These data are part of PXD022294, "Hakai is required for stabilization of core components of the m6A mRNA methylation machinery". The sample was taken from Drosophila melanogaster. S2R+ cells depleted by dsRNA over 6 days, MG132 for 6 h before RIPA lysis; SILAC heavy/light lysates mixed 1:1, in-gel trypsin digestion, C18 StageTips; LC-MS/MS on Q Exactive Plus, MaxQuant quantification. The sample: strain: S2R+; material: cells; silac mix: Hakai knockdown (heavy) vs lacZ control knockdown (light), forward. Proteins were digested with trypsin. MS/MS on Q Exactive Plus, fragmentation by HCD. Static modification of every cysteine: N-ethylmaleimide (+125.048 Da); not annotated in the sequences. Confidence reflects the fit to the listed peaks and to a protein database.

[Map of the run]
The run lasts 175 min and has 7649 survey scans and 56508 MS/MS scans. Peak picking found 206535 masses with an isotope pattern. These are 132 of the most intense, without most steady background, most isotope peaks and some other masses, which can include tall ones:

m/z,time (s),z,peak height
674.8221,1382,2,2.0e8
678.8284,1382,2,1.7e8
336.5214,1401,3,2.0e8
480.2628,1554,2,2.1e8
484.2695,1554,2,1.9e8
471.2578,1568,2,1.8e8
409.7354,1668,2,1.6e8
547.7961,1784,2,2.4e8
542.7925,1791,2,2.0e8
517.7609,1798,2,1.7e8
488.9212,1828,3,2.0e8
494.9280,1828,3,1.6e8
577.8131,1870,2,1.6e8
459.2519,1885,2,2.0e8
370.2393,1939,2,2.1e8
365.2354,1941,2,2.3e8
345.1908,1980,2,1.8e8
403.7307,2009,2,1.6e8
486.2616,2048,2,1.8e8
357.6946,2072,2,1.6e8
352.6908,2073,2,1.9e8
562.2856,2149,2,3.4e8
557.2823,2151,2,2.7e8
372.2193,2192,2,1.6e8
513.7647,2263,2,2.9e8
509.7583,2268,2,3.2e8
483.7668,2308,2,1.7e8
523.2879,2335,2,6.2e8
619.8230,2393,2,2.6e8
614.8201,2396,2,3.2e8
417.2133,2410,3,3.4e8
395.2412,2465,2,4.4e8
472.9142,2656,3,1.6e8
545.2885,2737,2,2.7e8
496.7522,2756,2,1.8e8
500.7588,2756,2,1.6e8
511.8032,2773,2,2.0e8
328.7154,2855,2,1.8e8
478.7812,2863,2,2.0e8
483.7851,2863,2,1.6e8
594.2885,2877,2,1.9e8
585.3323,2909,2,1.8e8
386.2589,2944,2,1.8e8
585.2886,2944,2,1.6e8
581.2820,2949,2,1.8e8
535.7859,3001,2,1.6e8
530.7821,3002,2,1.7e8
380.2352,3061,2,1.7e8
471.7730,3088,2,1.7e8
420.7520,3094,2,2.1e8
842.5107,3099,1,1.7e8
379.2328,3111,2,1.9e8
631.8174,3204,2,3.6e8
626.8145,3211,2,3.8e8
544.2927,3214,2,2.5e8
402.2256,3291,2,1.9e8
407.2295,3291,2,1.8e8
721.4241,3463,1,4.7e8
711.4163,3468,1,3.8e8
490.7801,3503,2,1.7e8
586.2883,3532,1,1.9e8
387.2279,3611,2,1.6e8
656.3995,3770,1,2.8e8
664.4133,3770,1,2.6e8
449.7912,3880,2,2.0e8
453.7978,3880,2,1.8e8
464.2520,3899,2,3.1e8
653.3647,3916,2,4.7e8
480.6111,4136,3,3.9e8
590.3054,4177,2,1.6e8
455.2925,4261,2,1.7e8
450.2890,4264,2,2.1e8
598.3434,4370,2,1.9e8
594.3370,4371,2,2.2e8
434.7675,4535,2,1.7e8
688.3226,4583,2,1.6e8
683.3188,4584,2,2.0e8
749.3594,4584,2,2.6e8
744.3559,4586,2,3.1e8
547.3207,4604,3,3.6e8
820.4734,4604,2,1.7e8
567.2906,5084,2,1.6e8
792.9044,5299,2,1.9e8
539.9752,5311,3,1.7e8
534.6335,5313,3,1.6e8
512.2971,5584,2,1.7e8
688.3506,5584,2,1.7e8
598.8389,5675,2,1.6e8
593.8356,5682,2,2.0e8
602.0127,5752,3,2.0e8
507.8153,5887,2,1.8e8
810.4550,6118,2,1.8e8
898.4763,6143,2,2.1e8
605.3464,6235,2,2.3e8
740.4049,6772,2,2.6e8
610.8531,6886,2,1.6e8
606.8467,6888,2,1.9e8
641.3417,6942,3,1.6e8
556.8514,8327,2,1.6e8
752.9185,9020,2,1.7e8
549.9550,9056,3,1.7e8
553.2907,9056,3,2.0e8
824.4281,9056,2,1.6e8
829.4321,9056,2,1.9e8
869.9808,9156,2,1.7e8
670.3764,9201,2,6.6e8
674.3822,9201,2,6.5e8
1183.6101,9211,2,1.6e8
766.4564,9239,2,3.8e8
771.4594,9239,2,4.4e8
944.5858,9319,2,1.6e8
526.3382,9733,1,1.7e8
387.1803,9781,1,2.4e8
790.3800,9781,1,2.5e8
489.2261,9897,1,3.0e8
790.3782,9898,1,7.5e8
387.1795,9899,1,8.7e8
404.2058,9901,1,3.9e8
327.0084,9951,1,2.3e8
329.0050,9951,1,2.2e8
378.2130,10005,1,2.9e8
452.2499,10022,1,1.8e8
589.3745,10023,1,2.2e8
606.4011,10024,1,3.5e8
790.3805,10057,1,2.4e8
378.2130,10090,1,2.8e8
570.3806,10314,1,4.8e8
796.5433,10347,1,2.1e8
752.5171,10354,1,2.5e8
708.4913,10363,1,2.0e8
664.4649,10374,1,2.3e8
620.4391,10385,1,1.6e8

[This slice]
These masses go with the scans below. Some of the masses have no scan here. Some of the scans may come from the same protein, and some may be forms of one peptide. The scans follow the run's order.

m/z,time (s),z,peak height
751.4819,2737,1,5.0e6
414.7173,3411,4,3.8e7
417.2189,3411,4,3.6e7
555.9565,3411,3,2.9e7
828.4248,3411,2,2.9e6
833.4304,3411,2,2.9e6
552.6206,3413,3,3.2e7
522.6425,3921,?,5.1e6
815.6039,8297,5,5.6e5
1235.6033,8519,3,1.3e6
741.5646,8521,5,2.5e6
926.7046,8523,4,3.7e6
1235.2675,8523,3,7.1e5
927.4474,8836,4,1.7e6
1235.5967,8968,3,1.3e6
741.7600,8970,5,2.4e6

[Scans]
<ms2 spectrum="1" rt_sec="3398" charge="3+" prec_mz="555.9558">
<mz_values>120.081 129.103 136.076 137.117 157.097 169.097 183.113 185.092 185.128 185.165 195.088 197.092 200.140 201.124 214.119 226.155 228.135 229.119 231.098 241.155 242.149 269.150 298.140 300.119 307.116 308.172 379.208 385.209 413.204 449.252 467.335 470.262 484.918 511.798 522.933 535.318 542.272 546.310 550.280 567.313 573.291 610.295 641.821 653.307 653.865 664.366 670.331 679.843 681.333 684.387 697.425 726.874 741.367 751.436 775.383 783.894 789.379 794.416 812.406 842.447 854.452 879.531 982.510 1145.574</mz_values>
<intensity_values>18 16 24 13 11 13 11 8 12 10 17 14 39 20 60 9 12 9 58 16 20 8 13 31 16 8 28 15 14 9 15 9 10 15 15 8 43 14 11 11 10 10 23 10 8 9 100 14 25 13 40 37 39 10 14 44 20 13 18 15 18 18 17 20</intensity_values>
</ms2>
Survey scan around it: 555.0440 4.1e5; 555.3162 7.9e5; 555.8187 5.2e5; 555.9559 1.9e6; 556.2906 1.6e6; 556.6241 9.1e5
First choice: VNIGHYQLAQYHGR[Label:13C(6)15N(4)]
Posterior probability: 99%
Matched peaks: 670.33 = y5 | 214.12 = b2 | 783.89 = y13²⁺ | 542.27 = y4 | 741.37 = y6 | 200.14 = internal NI-CO | 726.87 = y12²⁺ | 379.21 = y3 | 136.08 = imm(Y) | 641.82 = y10²⁺ | 1145.57 = y9 | 242.15 = y2 | 854.45 = y7 | 812.41 = b7 | 982.51 = y8 | 195.09 = internal GH | 522.93 = y13³⁺ | 197.09 = b2-NH3 | 775.38 = y13-NH3²⁺ | 228.14 = internal NI | 185.13 = y1 | 550.28 = precursor-NH3³⁺ | 484.92 = y12³⁺ | 653.31 = y5-NH3 | 573.29 = y9²⁺ | 308.17 = internal IGH

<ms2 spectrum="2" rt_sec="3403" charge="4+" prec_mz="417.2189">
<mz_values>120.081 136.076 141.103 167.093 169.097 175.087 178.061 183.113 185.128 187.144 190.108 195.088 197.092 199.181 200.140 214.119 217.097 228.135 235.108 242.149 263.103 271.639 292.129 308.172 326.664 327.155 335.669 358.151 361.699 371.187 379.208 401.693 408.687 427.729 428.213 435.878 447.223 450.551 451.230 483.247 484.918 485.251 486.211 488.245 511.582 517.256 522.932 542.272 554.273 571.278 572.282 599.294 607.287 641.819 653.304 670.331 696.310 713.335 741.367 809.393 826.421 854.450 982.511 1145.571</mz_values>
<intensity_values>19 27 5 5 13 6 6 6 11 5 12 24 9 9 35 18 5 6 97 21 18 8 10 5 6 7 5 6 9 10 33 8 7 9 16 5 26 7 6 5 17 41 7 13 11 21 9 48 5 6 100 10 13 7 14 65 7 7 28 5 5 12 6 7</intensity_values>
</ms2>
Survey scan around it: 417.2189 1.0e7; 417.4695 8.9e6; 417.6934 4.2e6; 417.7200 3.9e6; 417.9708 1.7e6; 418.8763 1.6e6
Same neutral mass as scan 1, at another charge and at about the same time. Shared peaks include that scan's y5, y6, y7, y8, y9, y10²⁺, y12³⁺ and y13³⁺.
First choice: VNIGHYQLAQYHGR[Label:13C(6)15N(4)]
Posterior probability: 99%
Matched peaks: 670.33 = y5 | 542.27 = y4 | 200.14 = internal NI-CO | 379.21 = y3 | 741.37 = y6 | 136.08 = imm(Y) | 447.22 = y11³⁺ | 195.09 = internal GH | 242.15 = y2 | 214.12 = b2 | 484.92 = y12³⁺ | 428.21 = y10³⁺ | 653.30 = y5-NH3 | 854.45 = y7 | 190.11 = y3²⁺ | 185.13 = y1 | 371.19 = y6²⁺ | 292.13 = internal YQ | 522.93 = y13³⁺ | 427.73 = y7²⁺ | 197.09 = b2-NH3 | 271.64 = y4²⁺ | 641.82 = y10²⁺ | 486.21 = internal GHYQ | 1145.57 = y9 | 327.16 = y5-NH3²⁺ | 228.14 = internal NI | 358.15 = internal GHY | 982.51 = y8 | 335.67 = y5²⁺ | 308.17 = internal IGH | 167.09 = internal GH-CO | 483.25 = y8-NH3²⁺

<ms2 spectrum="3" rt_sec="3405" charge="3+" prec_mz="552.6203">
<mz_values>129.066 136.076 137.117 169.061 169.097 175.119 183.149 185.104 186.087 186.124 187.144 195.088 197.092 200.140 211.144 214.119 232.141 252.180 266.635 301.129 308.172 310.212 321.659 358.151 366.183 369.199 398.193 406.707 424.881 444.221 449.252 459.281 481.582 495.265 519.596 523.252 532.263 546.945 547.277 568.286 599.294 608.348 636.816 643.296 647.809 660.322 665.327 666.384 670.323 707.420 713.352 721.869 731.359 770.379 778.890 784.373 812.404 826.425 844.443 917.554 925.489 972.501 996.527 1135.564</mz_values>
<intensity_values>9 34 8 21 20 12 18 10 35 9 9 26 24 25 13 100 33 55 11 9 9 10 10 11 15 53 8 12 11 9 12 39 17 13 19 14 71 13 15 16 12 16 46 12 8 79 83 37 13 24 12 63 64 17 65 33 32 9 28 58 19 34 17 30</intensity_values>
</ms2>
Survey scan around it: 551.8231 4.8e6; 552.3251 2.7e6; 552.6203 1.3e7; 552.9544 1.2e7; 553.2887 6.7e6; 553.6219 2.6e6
Relative to scan 1, this peptide measures about 10.01 Da lighter. The peaks in common include scan 1's b2 and b7. Moved by the same mass: scan 1's y1 to 175.12, y2 to 232.14, y3 to 369.20, y4 to 532.26, y5 to 660.32.
First choice: VNIGHYQLAQYHGR
Posterior probability: 99%
Matched peaks: 214.12 = b2 | 665.33 = y11²⁺ | 660.32 = y5 | 532.26 = y4 | 778.89 = y13²⁺ | 731.36 = y6 | 721.87 = y12²⁺ | 369.20 = y3 | 636.82 = y10²⁺ | 136.08 = imm(Y) | 972.50 = y8 | 232.14 = y2 | 812.40 = b7 | 1135.56 = y9 | 844.44 = y7 | 195.09 = internal GH | 197.09 = b2-NH3 | 519.60 = y13³⁺ | 925.49 = b8 | 481.58 = y12³⁺ | 996.53 = b9 | 770.38 = y13-NH3²⁺ | 568.29 = y9²⁺ | 366.18 = y6²⁺ | 547.28 = precursor-NH3³⁺ 13C | 546.95 = precursor-NH3³⁺ | 643.30 = y5-NH3 | 406.71 = b7²⁺ | 713.35 = y12-NH3²⁺ | 175.12 = y1 | 358.15 = internal GHY | 266.64 = y4²⁺ | 185.10 = y3²⁺ | 301.13 = internal HY | 308.17 = internal IGH | 186.12 = a2 | 398.19 = b7-NH3²⁺

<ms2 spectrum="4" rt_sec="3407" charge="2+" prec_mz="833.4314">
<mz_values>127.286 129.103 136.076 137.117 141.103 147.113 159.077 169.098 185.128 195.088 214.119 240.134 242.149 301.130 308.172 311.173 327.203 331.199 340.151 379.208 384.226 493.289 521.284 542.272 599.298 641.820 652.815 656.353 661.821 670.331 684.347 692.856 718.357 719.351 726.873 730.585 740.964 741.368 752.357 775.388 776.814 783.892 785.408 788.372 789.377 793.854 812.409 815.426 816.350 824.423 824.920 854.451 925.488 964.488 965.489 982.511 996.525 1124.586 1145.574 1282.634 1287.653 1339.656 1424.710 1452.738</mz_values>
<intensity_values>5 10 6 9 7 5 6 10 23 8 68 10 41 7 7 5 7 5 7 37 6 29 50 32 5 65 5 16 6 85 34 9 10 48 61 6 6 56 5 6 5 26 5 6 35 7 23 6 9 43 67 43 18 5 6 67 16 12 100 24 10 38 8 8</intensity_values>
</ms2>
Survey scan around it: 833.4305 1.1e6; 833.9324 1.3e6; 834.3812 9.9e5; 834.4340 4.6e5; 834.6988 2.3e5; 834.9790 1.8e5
The same neutral mass as scan 2, in a different charge state and at about the same time. The peaks in common include scan 2's y3, y4, y5, y6, y7, y8, y9 and y10²⁺.
First choice: VNIGHYQLAQYHGR[Label:13C(6)15N(4)]
Posterior probability: 99%
Matched peaks: 1145.57 = y9 | 670.33 = y5 | 214.12 = b2 | 824.92 = precursor-NH3²⁺ | 982.51 = y8 | 641.82 = y10²⁺ | 726.87 = y12²⁺ | 741.37 = y6 | 521.28 = b5 | 824.42 = precursor-H2O²⁺ | 854.45 = y7 | 242.15 = y2 | 1339.66 = y11 | 379.21 = y3 | 684.35 = b6 | 542.27 = y4 | 493.29 = a5 | 783.89 = y13²⁺ | 1282.63 = y10 | 812.41 = b7 | 185.13 = y1 | 925.49 = b8 | 656.35 = a6 | 996.53 = b9 | 1124.59 = b10 | 1287.65 = b11 | 718.36 = y12-NH3²⁺ | 1424.71 = b12 | 1452.74 = y12 | 195.09 = internal GH | 327.20 = b3 | 301.13 = internal HY | 308.17 = internal IGH | 661.82 = y11-NH3²⁺ | 775.39 = y13-NH3²⁺ | 384.23 = b4 | 965.49 = y8-NH3 | 136.08 = imm(Y)

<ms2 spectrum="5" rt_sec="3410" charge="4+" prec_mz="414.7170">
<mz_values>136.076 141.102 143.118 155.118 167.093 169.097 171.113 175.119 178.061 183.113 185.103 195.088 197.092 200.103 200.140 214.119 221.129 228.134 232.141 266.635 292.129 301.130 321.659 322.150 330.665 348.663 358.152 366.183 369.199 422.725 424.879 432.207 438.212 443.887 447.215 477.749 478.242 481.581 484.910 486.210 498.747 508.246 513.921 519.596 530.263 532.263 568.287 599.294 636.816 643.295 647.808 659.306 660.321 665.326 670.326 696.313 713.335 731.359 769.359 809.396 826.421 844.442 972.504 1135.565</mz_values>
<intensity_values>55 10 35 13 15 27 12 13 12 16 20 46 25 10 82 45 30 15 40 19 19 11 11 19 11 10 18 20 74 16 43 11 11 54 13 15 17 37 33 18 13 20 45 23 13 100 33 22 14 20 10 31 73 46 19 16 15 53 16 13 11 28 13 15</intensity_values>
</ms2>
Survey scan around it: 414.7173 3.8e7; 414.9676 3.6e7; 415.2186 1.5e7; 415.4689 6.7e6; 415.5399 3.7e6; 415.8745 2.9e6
The same neutral mass as scan 3, at another charge and at about the same time. Shared peaks include that scan's y7, y8, y9, y9²⁺, y10²⁺, y11²⁺, y12³⁺ and y13³⁺.
First choice: VNIGHYQLAQYHGR
Posterior probability: 99%
Matched peaks: 532.26 = y4 | 200.14 = internal NI-CO | 369.20 = y3 | 660.32 = y5 | 136.08 = imm(Y) | 443.89 = y11³⁺ | 731.36 = y6 | 665.33 = y11²⁺ | 195.09 = internal GH | 214.12 = b2 | 424.88 = y10³⁺ | 232.14 = y2 | 481.58 = y12³⁺ | 143.12 = internal IG-CO | 568.29 = y9²⁺ | 844.44 = y7 | 197.09 = b2-NH3 | 519.60 = y13³⁺ | 643.30 = y5-NH3 | 185.10 = y3²⁺ | 366.18 = y6²⁺ | 266.64 = y4²⁺ | 292.13 = internal YQ | 322.15 = y5-NH3²⁺ | 358.15 = internal GHY | 486.21 = internal GHYQ | 478.24 = y8-NH3²⁺ | 422.73 = y7²⁺ | 167.09 = internal GH-CO | 1135.57 = y9 | 228.13 = internal NI | 636.82 = y10²⁺ | 175.12 = y1 | 972.50 = y8 | 171.11 = internal IG | 301.13 = internal HY | 330.67 = y5²⁺ | 200.10 = internal AQ

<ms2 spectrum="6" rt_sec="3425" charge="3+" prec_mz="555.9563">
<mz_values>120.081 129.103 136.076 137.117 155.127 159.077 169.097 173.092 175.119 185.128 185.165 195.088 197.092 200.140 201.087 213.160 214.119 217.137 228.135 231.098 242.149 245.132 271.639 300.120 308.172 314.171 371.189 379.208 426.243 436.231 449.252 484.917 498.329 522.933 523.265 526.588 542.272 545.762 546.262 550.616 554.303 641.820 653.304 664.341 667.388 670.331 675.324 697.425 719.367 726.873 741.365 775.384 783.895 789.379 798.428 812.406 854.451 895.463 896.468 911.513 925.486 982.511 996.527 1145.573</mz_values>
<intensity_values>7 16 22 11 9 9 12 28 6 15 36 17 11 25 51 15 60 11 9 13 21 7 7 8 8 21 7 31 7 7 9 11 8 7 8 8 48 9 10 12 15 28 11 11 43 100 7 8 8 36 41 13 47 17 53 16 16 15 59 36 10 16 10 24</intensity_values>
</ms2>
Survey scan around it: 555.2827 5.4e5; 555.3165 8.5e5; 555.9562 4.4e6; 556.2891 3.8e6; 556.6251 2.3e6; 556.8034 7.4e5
The same neutral mass as scan 2, in a different charge state and at about the same time. The peaks in common include that scan's y6, y6²⁺, y7, y8, y9, y10²⁺, y12³⁺ and y13³⁺.
First choice: VNIGHYQLAQYHGR[Label:13C(6)15N(4)]
Posterior probability: 99%
Matched peaks: 670.33 = y5 | 214.12 = b2 | 542.27 = y4 | 783.90 = y13²⁺ | 741.37 = y6 | 726.87 = y12²⁺ | 379.21 = y3 | 641.82 = y10²⁺ | 200.14 = internal NI-CO | 1145.57 = y9 | 136.08 = imm(Y) | 242.15 = y2 | 195.09 = internal GH | 854.45 = y7 | 812.41 = b7 | 982.51 = y8 | 185.13 = y1 | 775.38 = y13-NH3²⁺ | 197.09 = b2-NH3 | 484.92 = y12³⁺ | 653.30 = y5-NH3 | 925.49 = b8 | 996.53 = b9 | 228.14 = internal NI | 523.27 = y13³⁺ 13C | 308.17 = internal IGH | 522.93 = y13³⁺ | 271.64 = y4²⁺ | 371.19 = y6²⁺

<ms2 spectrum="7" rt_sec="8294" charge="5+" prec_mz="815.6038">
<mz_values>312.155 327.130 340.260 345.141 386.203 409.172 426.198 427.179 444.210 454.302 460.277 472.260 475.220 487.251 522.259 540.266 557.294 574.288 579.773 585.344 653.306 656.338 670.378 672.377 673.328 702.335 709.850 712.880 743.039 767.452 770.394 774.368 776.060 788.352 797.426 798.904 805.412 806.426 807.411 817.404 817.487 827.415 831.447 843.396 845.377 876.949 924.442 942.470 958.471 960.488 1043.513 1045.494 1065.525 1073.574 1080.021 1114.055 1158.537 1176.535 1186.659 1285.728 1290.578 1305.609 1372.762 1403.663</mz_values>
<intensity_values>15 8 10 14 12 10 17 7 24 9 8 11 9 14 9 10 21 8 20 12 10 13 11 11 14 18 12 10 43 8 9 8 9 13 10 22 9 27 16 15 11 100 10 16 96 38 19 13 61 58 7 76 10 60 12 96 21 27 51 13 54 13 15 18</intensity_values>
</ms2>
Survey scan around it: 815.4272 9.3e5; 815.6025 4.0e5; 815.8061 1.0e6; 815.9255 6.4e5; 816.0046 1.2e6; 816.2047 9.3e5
First choice: VNRN[Deamidated]GSVDVTDFLESNVPDVYVGGDIANAHIHGLAHDR
Posterior probability: 75%
Could also be: VN[Deamidated]RNGSVDVTDFLESNVPDVYVGGDIANAHIHGLAHDR - 15%
The fragments leave the site open.
Matched peaks for the leading candidate: 827.42 = y16²⁺ | 1114.06 = y21²⁺ | 743.04 = y21³⁺ | 876.95 = y17²⁺ | 444.21 = internal LESN | 798.90 = y15²⁺ | 1158.54 = b11 | 579.77 = b11²⁺ | 924.44 = b17²⁺ | 426.20 = internal NVPD | 843.40 = b8 | 312.16 = internal VPD | 942.47 = b9 | 656.34 = y12²⁺ | 1305.61 = b12 | 1080.02 = b20²⁺ | 709.85 = b13²⁺ | 1065.53 = y20²⁺ | 712.88 = y13²⁺ | 653.31 = b12²⁺ | 770.39 = y14²⁺ | 522.26 = b10²⁺ | 805.41 = y7 | 776.06 = y22³⁺ | 475.22 = internal PDVY | 574.29 = internal PDVYV | 774.37 = b14²⁺ | 1043.51 = b10

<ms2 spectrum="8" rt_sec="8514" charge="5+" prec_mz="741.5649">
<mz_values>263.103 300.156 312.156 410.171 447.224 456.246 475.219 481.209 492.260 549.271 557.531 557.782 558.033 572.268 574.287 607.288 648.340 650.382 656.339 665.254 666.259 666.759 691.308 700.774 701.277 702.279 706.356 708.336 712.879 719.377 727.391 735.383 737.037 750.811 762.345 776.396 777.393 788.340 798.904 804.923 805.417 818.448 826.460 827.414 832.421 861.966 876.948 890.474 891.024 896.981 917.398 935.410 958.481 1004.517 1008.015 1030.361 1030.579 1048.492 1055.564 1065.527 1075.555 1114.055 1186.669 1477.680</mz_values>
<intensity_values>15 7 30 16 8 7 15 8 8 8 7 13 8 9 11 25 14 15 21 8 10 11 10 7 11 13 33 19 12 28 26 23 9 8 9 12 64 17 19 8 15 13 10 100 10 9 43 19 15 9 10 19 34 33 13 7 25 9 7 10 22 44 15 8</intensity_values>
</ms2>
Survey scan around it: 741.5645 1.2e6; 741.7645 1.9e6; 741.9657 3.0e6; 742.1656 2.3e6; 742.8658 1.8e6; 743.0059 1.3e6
First choice: NGSVDVTDFLESNVPDVYVGGDIANAHIHGLAHDR
Posterior probability: 90%
Matched peaks: 827.41 = y16²⁺ | 1114.06 = y21²⁺ | 876.95 = y17²⁺ | 958.48 = y18²⁺ | 312.16 = internal VPD | 656.34 = y12²⁺ | 935.41 = b9 | 798.90 = y15²⁺ | 788.34 = b8 | 475.22 = internal PDVY | 1008.02 = y19²⁺ | 712.88 = y13²⁺ | 574.29 = internal PDVYV | 1065.53 = y20²⁺ | 917.40 = b9-H2O | 1048.49 = b10 | 572.27 = b6 | 1477.68 = b14 | 300.16 = internal DIA

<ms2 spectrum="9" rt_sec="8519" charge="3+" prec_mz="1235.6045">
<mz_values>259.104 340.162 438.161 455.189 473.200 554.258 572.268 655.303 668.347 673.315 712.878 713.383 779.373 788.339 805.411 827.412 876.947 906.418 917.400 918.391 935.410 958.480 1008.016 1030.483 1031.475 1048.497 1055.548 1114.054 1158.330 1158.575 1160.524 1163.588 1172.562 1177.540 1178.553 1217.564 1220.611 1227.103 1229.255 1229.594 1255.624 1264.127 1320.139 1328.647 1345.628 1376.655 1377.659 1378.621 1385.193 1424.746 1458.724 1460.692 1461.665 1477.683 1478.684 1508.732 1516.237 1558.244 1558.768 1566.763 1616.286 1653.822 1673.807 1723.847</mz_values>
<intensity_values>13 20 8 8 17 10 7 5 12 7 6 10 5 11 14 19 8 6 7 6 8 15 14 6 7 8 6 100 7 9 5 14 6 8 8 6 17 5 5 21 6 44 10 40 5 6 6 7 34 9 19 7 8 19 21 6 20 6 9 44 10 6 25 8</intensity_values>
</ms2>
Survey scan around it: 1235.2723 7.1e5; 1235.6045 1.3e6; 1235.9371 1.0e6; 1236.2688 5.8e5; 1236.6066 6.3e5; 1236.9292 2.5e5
First choice: NGSVDVTDFLESNVPDVYVGGDIANAHIHGLAHDR picked at isotope +1
Posterior probability: 98%
Matched peaks: 1114.05 = y21²⁺ | 1566.76 = y29²⁺ | 1264.13 = y24²⁺ | 1328.65 = y25²⁺ | 1385.19 = y26²⁺ | 1673.81 = y31²⁺ | 1478.68 = b14 13C | 1229.59 = precursor-NH3³⁺ | 1516.24 = y28²⁺ | 340.16 = b4-H2O | 1458.72 = y27²⁺ | 1477.68 = b14 | 827.41 = y16²⁺ | 1220.61 = y23²⁺ | 473.20 = b5 | 958.48 = y18²⁺ | 805.41 = y7 | 1008.02 = y19²⁺ | 1163.59 = y22²⁺ | 259.10 = b3 | 668.35 = y6 | 788.34 = b8 | 1320.14 = y25-NH3²⁺ | 1616.29 = y30²⁺ | 554.26 = b6-H2O | 713.38 = y13²⁺ 13C | 1424.75 = y13 | 1178.55 = b11 13C | 1048.50 = b10 | 935.41 = b9 | 455.19 = b5-H2O | 1177.54 = b11 | 876.95 = y17²⁺ | 917.40 = b9-H2O | 673.32 = b7 | 1031.48 = b10-NH3 | 572.27 = b6 | 1378.62 = b13 | 1558.24 = y29-NH3²⁺ | 1030.48 = b10-H2O | 1653.82 = y16 | 918.39 = b9-NH3 | 712.88 = y13²⁺ | 1055.55 = y9 | 1255.62 = y24-NH3²⁺ | 1229.26 = precursor-H2O³⁺ | 655.30 = b7-H2O

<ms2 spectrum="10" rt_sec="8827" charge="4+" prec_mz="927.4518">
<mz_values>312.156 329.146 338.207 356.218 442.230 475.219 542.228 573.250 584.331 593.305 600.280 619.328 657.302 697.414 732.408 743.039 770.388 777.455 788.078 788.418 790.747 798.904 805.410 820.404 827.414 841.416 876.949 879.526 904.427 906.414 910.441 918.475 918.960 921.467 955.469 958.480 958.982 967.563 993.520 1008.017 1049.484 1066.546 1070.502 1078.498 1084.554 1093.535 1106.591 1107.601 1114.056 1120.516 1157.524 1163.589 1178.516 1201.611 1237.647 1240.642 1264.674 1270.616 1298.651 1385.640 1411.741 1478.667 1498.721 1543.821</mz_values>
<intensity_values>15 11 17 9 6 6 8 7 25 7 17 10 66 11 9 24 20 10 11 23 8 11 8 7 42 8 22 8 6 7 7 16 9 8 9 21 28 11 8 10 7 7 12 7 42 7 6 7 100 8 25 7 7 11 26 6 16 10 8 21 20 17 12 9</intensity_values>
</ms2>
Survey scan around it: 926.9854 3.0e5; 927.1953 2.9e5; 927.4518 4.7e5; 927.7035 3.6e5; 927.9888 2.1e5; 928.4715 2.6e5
First choice: N[Deamidated]GSVDVTDFLESNVPDVYVGGDIANAHIHGLAHDR picked at isotope +2
Posterior probability: 90%
Matched peaks: 1114.06 = y21²⁺ | 827.41 = y16²⁺ | 958.98 = y18²⁺ 13C | 743.04 = y21³⁺ | 876.95 = y17²⁺ | 1385.64 = b27-NH3²⁺ | 958.48 = y18²⁺ | 770.39 = y14²⁺ | 1478.67 = b14 | 312.16 = internal VPD | 798.90 = y15²⁺ | 329.15 = internal VGGD | 1008.02 = y19²⁺ | 805.41 = y7 | 1163.59 = y22²⁺ | 573.25 = b6 | 1178.52 = b11 | 1093.54 = b32³⁺ | 1049.48 = b10 | 475.22 = internal PDVY | 1240.64 = y11

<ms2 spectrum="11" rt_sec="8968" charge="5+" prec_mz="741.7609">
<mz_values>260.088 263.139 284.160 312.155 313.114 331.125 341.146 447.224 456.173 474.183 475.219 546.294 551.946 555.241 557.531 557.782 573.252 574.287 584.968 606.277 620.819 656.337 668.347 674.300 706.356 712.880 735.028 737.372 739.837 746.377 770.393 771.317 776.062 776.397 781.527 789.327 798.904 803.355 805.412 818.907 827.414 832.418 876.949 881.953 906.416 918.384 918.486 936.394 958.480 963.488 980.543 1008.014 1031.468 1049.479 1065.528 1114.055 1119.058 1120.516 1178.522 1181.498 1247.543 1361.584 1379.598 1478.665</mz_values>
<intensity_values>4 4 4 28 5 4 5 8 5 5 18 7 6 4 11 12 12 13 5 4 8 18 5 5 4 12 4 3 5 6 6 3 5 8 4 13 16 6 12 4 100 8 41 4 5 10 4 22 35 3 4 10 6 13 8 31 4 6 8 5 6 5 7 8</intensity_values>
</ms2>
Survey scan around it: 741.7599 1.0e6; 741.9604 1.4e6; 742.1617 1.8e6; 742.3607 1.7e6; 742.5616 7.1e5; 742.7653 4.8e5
Against scan 8, the neutral mass is about 0.98 Da heavier. Recurring here: that scan's y13²⁺, y15²⁺, y16²⁺, y17²⁺, y18²⁺, y19²⁺, y20²⁺ and y21²⁺. Moved by the same mass: scan 8's b6 to 573.25, b8 to 789.33, b9 to 936.39, b10 to 1049.48, b14 to 1478.67.
First choice: N[Deamidated]GSVDVTDFLESNVPDVYVGGDIANAHIHGLAHDR
Posterior probability: 99%
Matched peaks: 827.41 = y16²⁺ | 876.95 = y17²⁺ | 958.48 = y18²⁺ | 1114.06 = y21²⁺ | 312.16 = internal VPD | 936.39 = b9 | 656.34 = y12²⁺ | 475.22 = internal PDVY | 798.90 = y15²⁺ | 789.33 = b8 | 574.29 = internal PDVYV | 1049.48 = b10 | 573.25 = b6 | 805.41 = y7 | 712.88 = y13²⁺ | 1008.01 = y19²⁺ | 918.38 = b9-H2O | 1178.52 = b11 | 1065.53 = y20²⁺ | 1478.67 = b14 | 776.40 = y22³⁺ 13C | 620.82 = y11²⁺ | 1379.60 = b13 | 1031.47 = b10-H2O | 1247.54 = b12-H2O | 770.39 = y14²⁺ | 551.95 = y16³⁺ | 668.35 = y6 | 474.18 = b5 | 341.15 = b4-H2O | 584.97 = y17³⁺ | 456.17 = b5-H2O | 674.30 = b7 | 1361.58 = b13-H2O | 313.11 = internal ESN-H2O | 776.06 = y22³⁺ | 331.13 = internal ESN | 263.14 = internal VY | 260.09 = b3 | 555.24 = b6-H2O | 818.91 = y16-NH3²⁺ | 918.49 = y8 | 771.32 = b8-H2O

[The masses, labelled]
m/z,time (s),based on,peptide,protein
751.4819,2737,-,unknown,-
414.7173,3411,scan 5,VNIGHYQLAQYHGR,EG:22E5.5
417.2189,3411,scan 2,VNIGHYQLAQYHGR[Label:13C(6)15N(4)],EG:22E5.5
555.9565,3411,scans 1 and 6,VNIGHYQLAQYHGR[Label:13C(6)15N(4)],EG:22E5.5
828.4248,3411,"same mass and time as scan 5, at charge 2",VNIGHYQLAQYHGR,EG:22E5.5
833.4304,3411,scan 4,VNIGHYQLAQYHGR[Label:13C(6)15N(4)],EG:22E5.5
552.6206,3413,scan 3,VNIGHYQLAQYHGR,EG:22E5.5
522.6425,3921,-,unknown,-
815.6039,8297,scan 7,VNRN[Deamidated]GSVDVTDFLESNVPDVYVGGDIANAHIHGLAHDR (site uncertain),EG:22E5.5
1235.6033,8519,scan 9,NGSVDVTDFLESNVPDVYVGGDIANAHIHGLAHDR picked at isotope +1,EG:22E5.5
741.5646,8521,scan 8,NGSVDVTDFLESNVPDVYVGGDIANAHIHGLAHDR,EG:22E5.5
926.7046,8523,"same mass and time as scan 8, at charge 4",NGSVDVTDFLESNVPDVYVGGDIANAHIHGLAHDR,EG:22E5.5
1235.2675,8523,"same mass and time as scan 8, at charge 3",NGSVDVTDFLESNVPDVYVGGDIANAHIHGLAHDR,EG:22E5.5
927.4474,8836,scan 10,N[Deamidated]GSVDVTDFLESNVPDVYVGGDIANAHIHGLAHDR picked at isotope +2,EG:22E5.5
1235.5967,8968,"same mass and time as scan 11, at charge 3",N[Deamidated]GSVDVTDFLESNVPDVYVGGDIANAHIHGLAHDR,EG:22E5.5
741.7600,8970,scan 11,N[Deamidated]GSVDVTDFLESNVPDVYVGGDIANAHIHGLAHDR,EG:22E5.5

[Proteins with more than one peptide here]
- Scans 1, 2, 3, 4, 5, 6, 7, 8, 9, 10 and 11: 3 peptides of EG:22E5.5 protein (EG:22E5.5, Q7K7B5). These scans cover residues 502-553 of its 665 residues.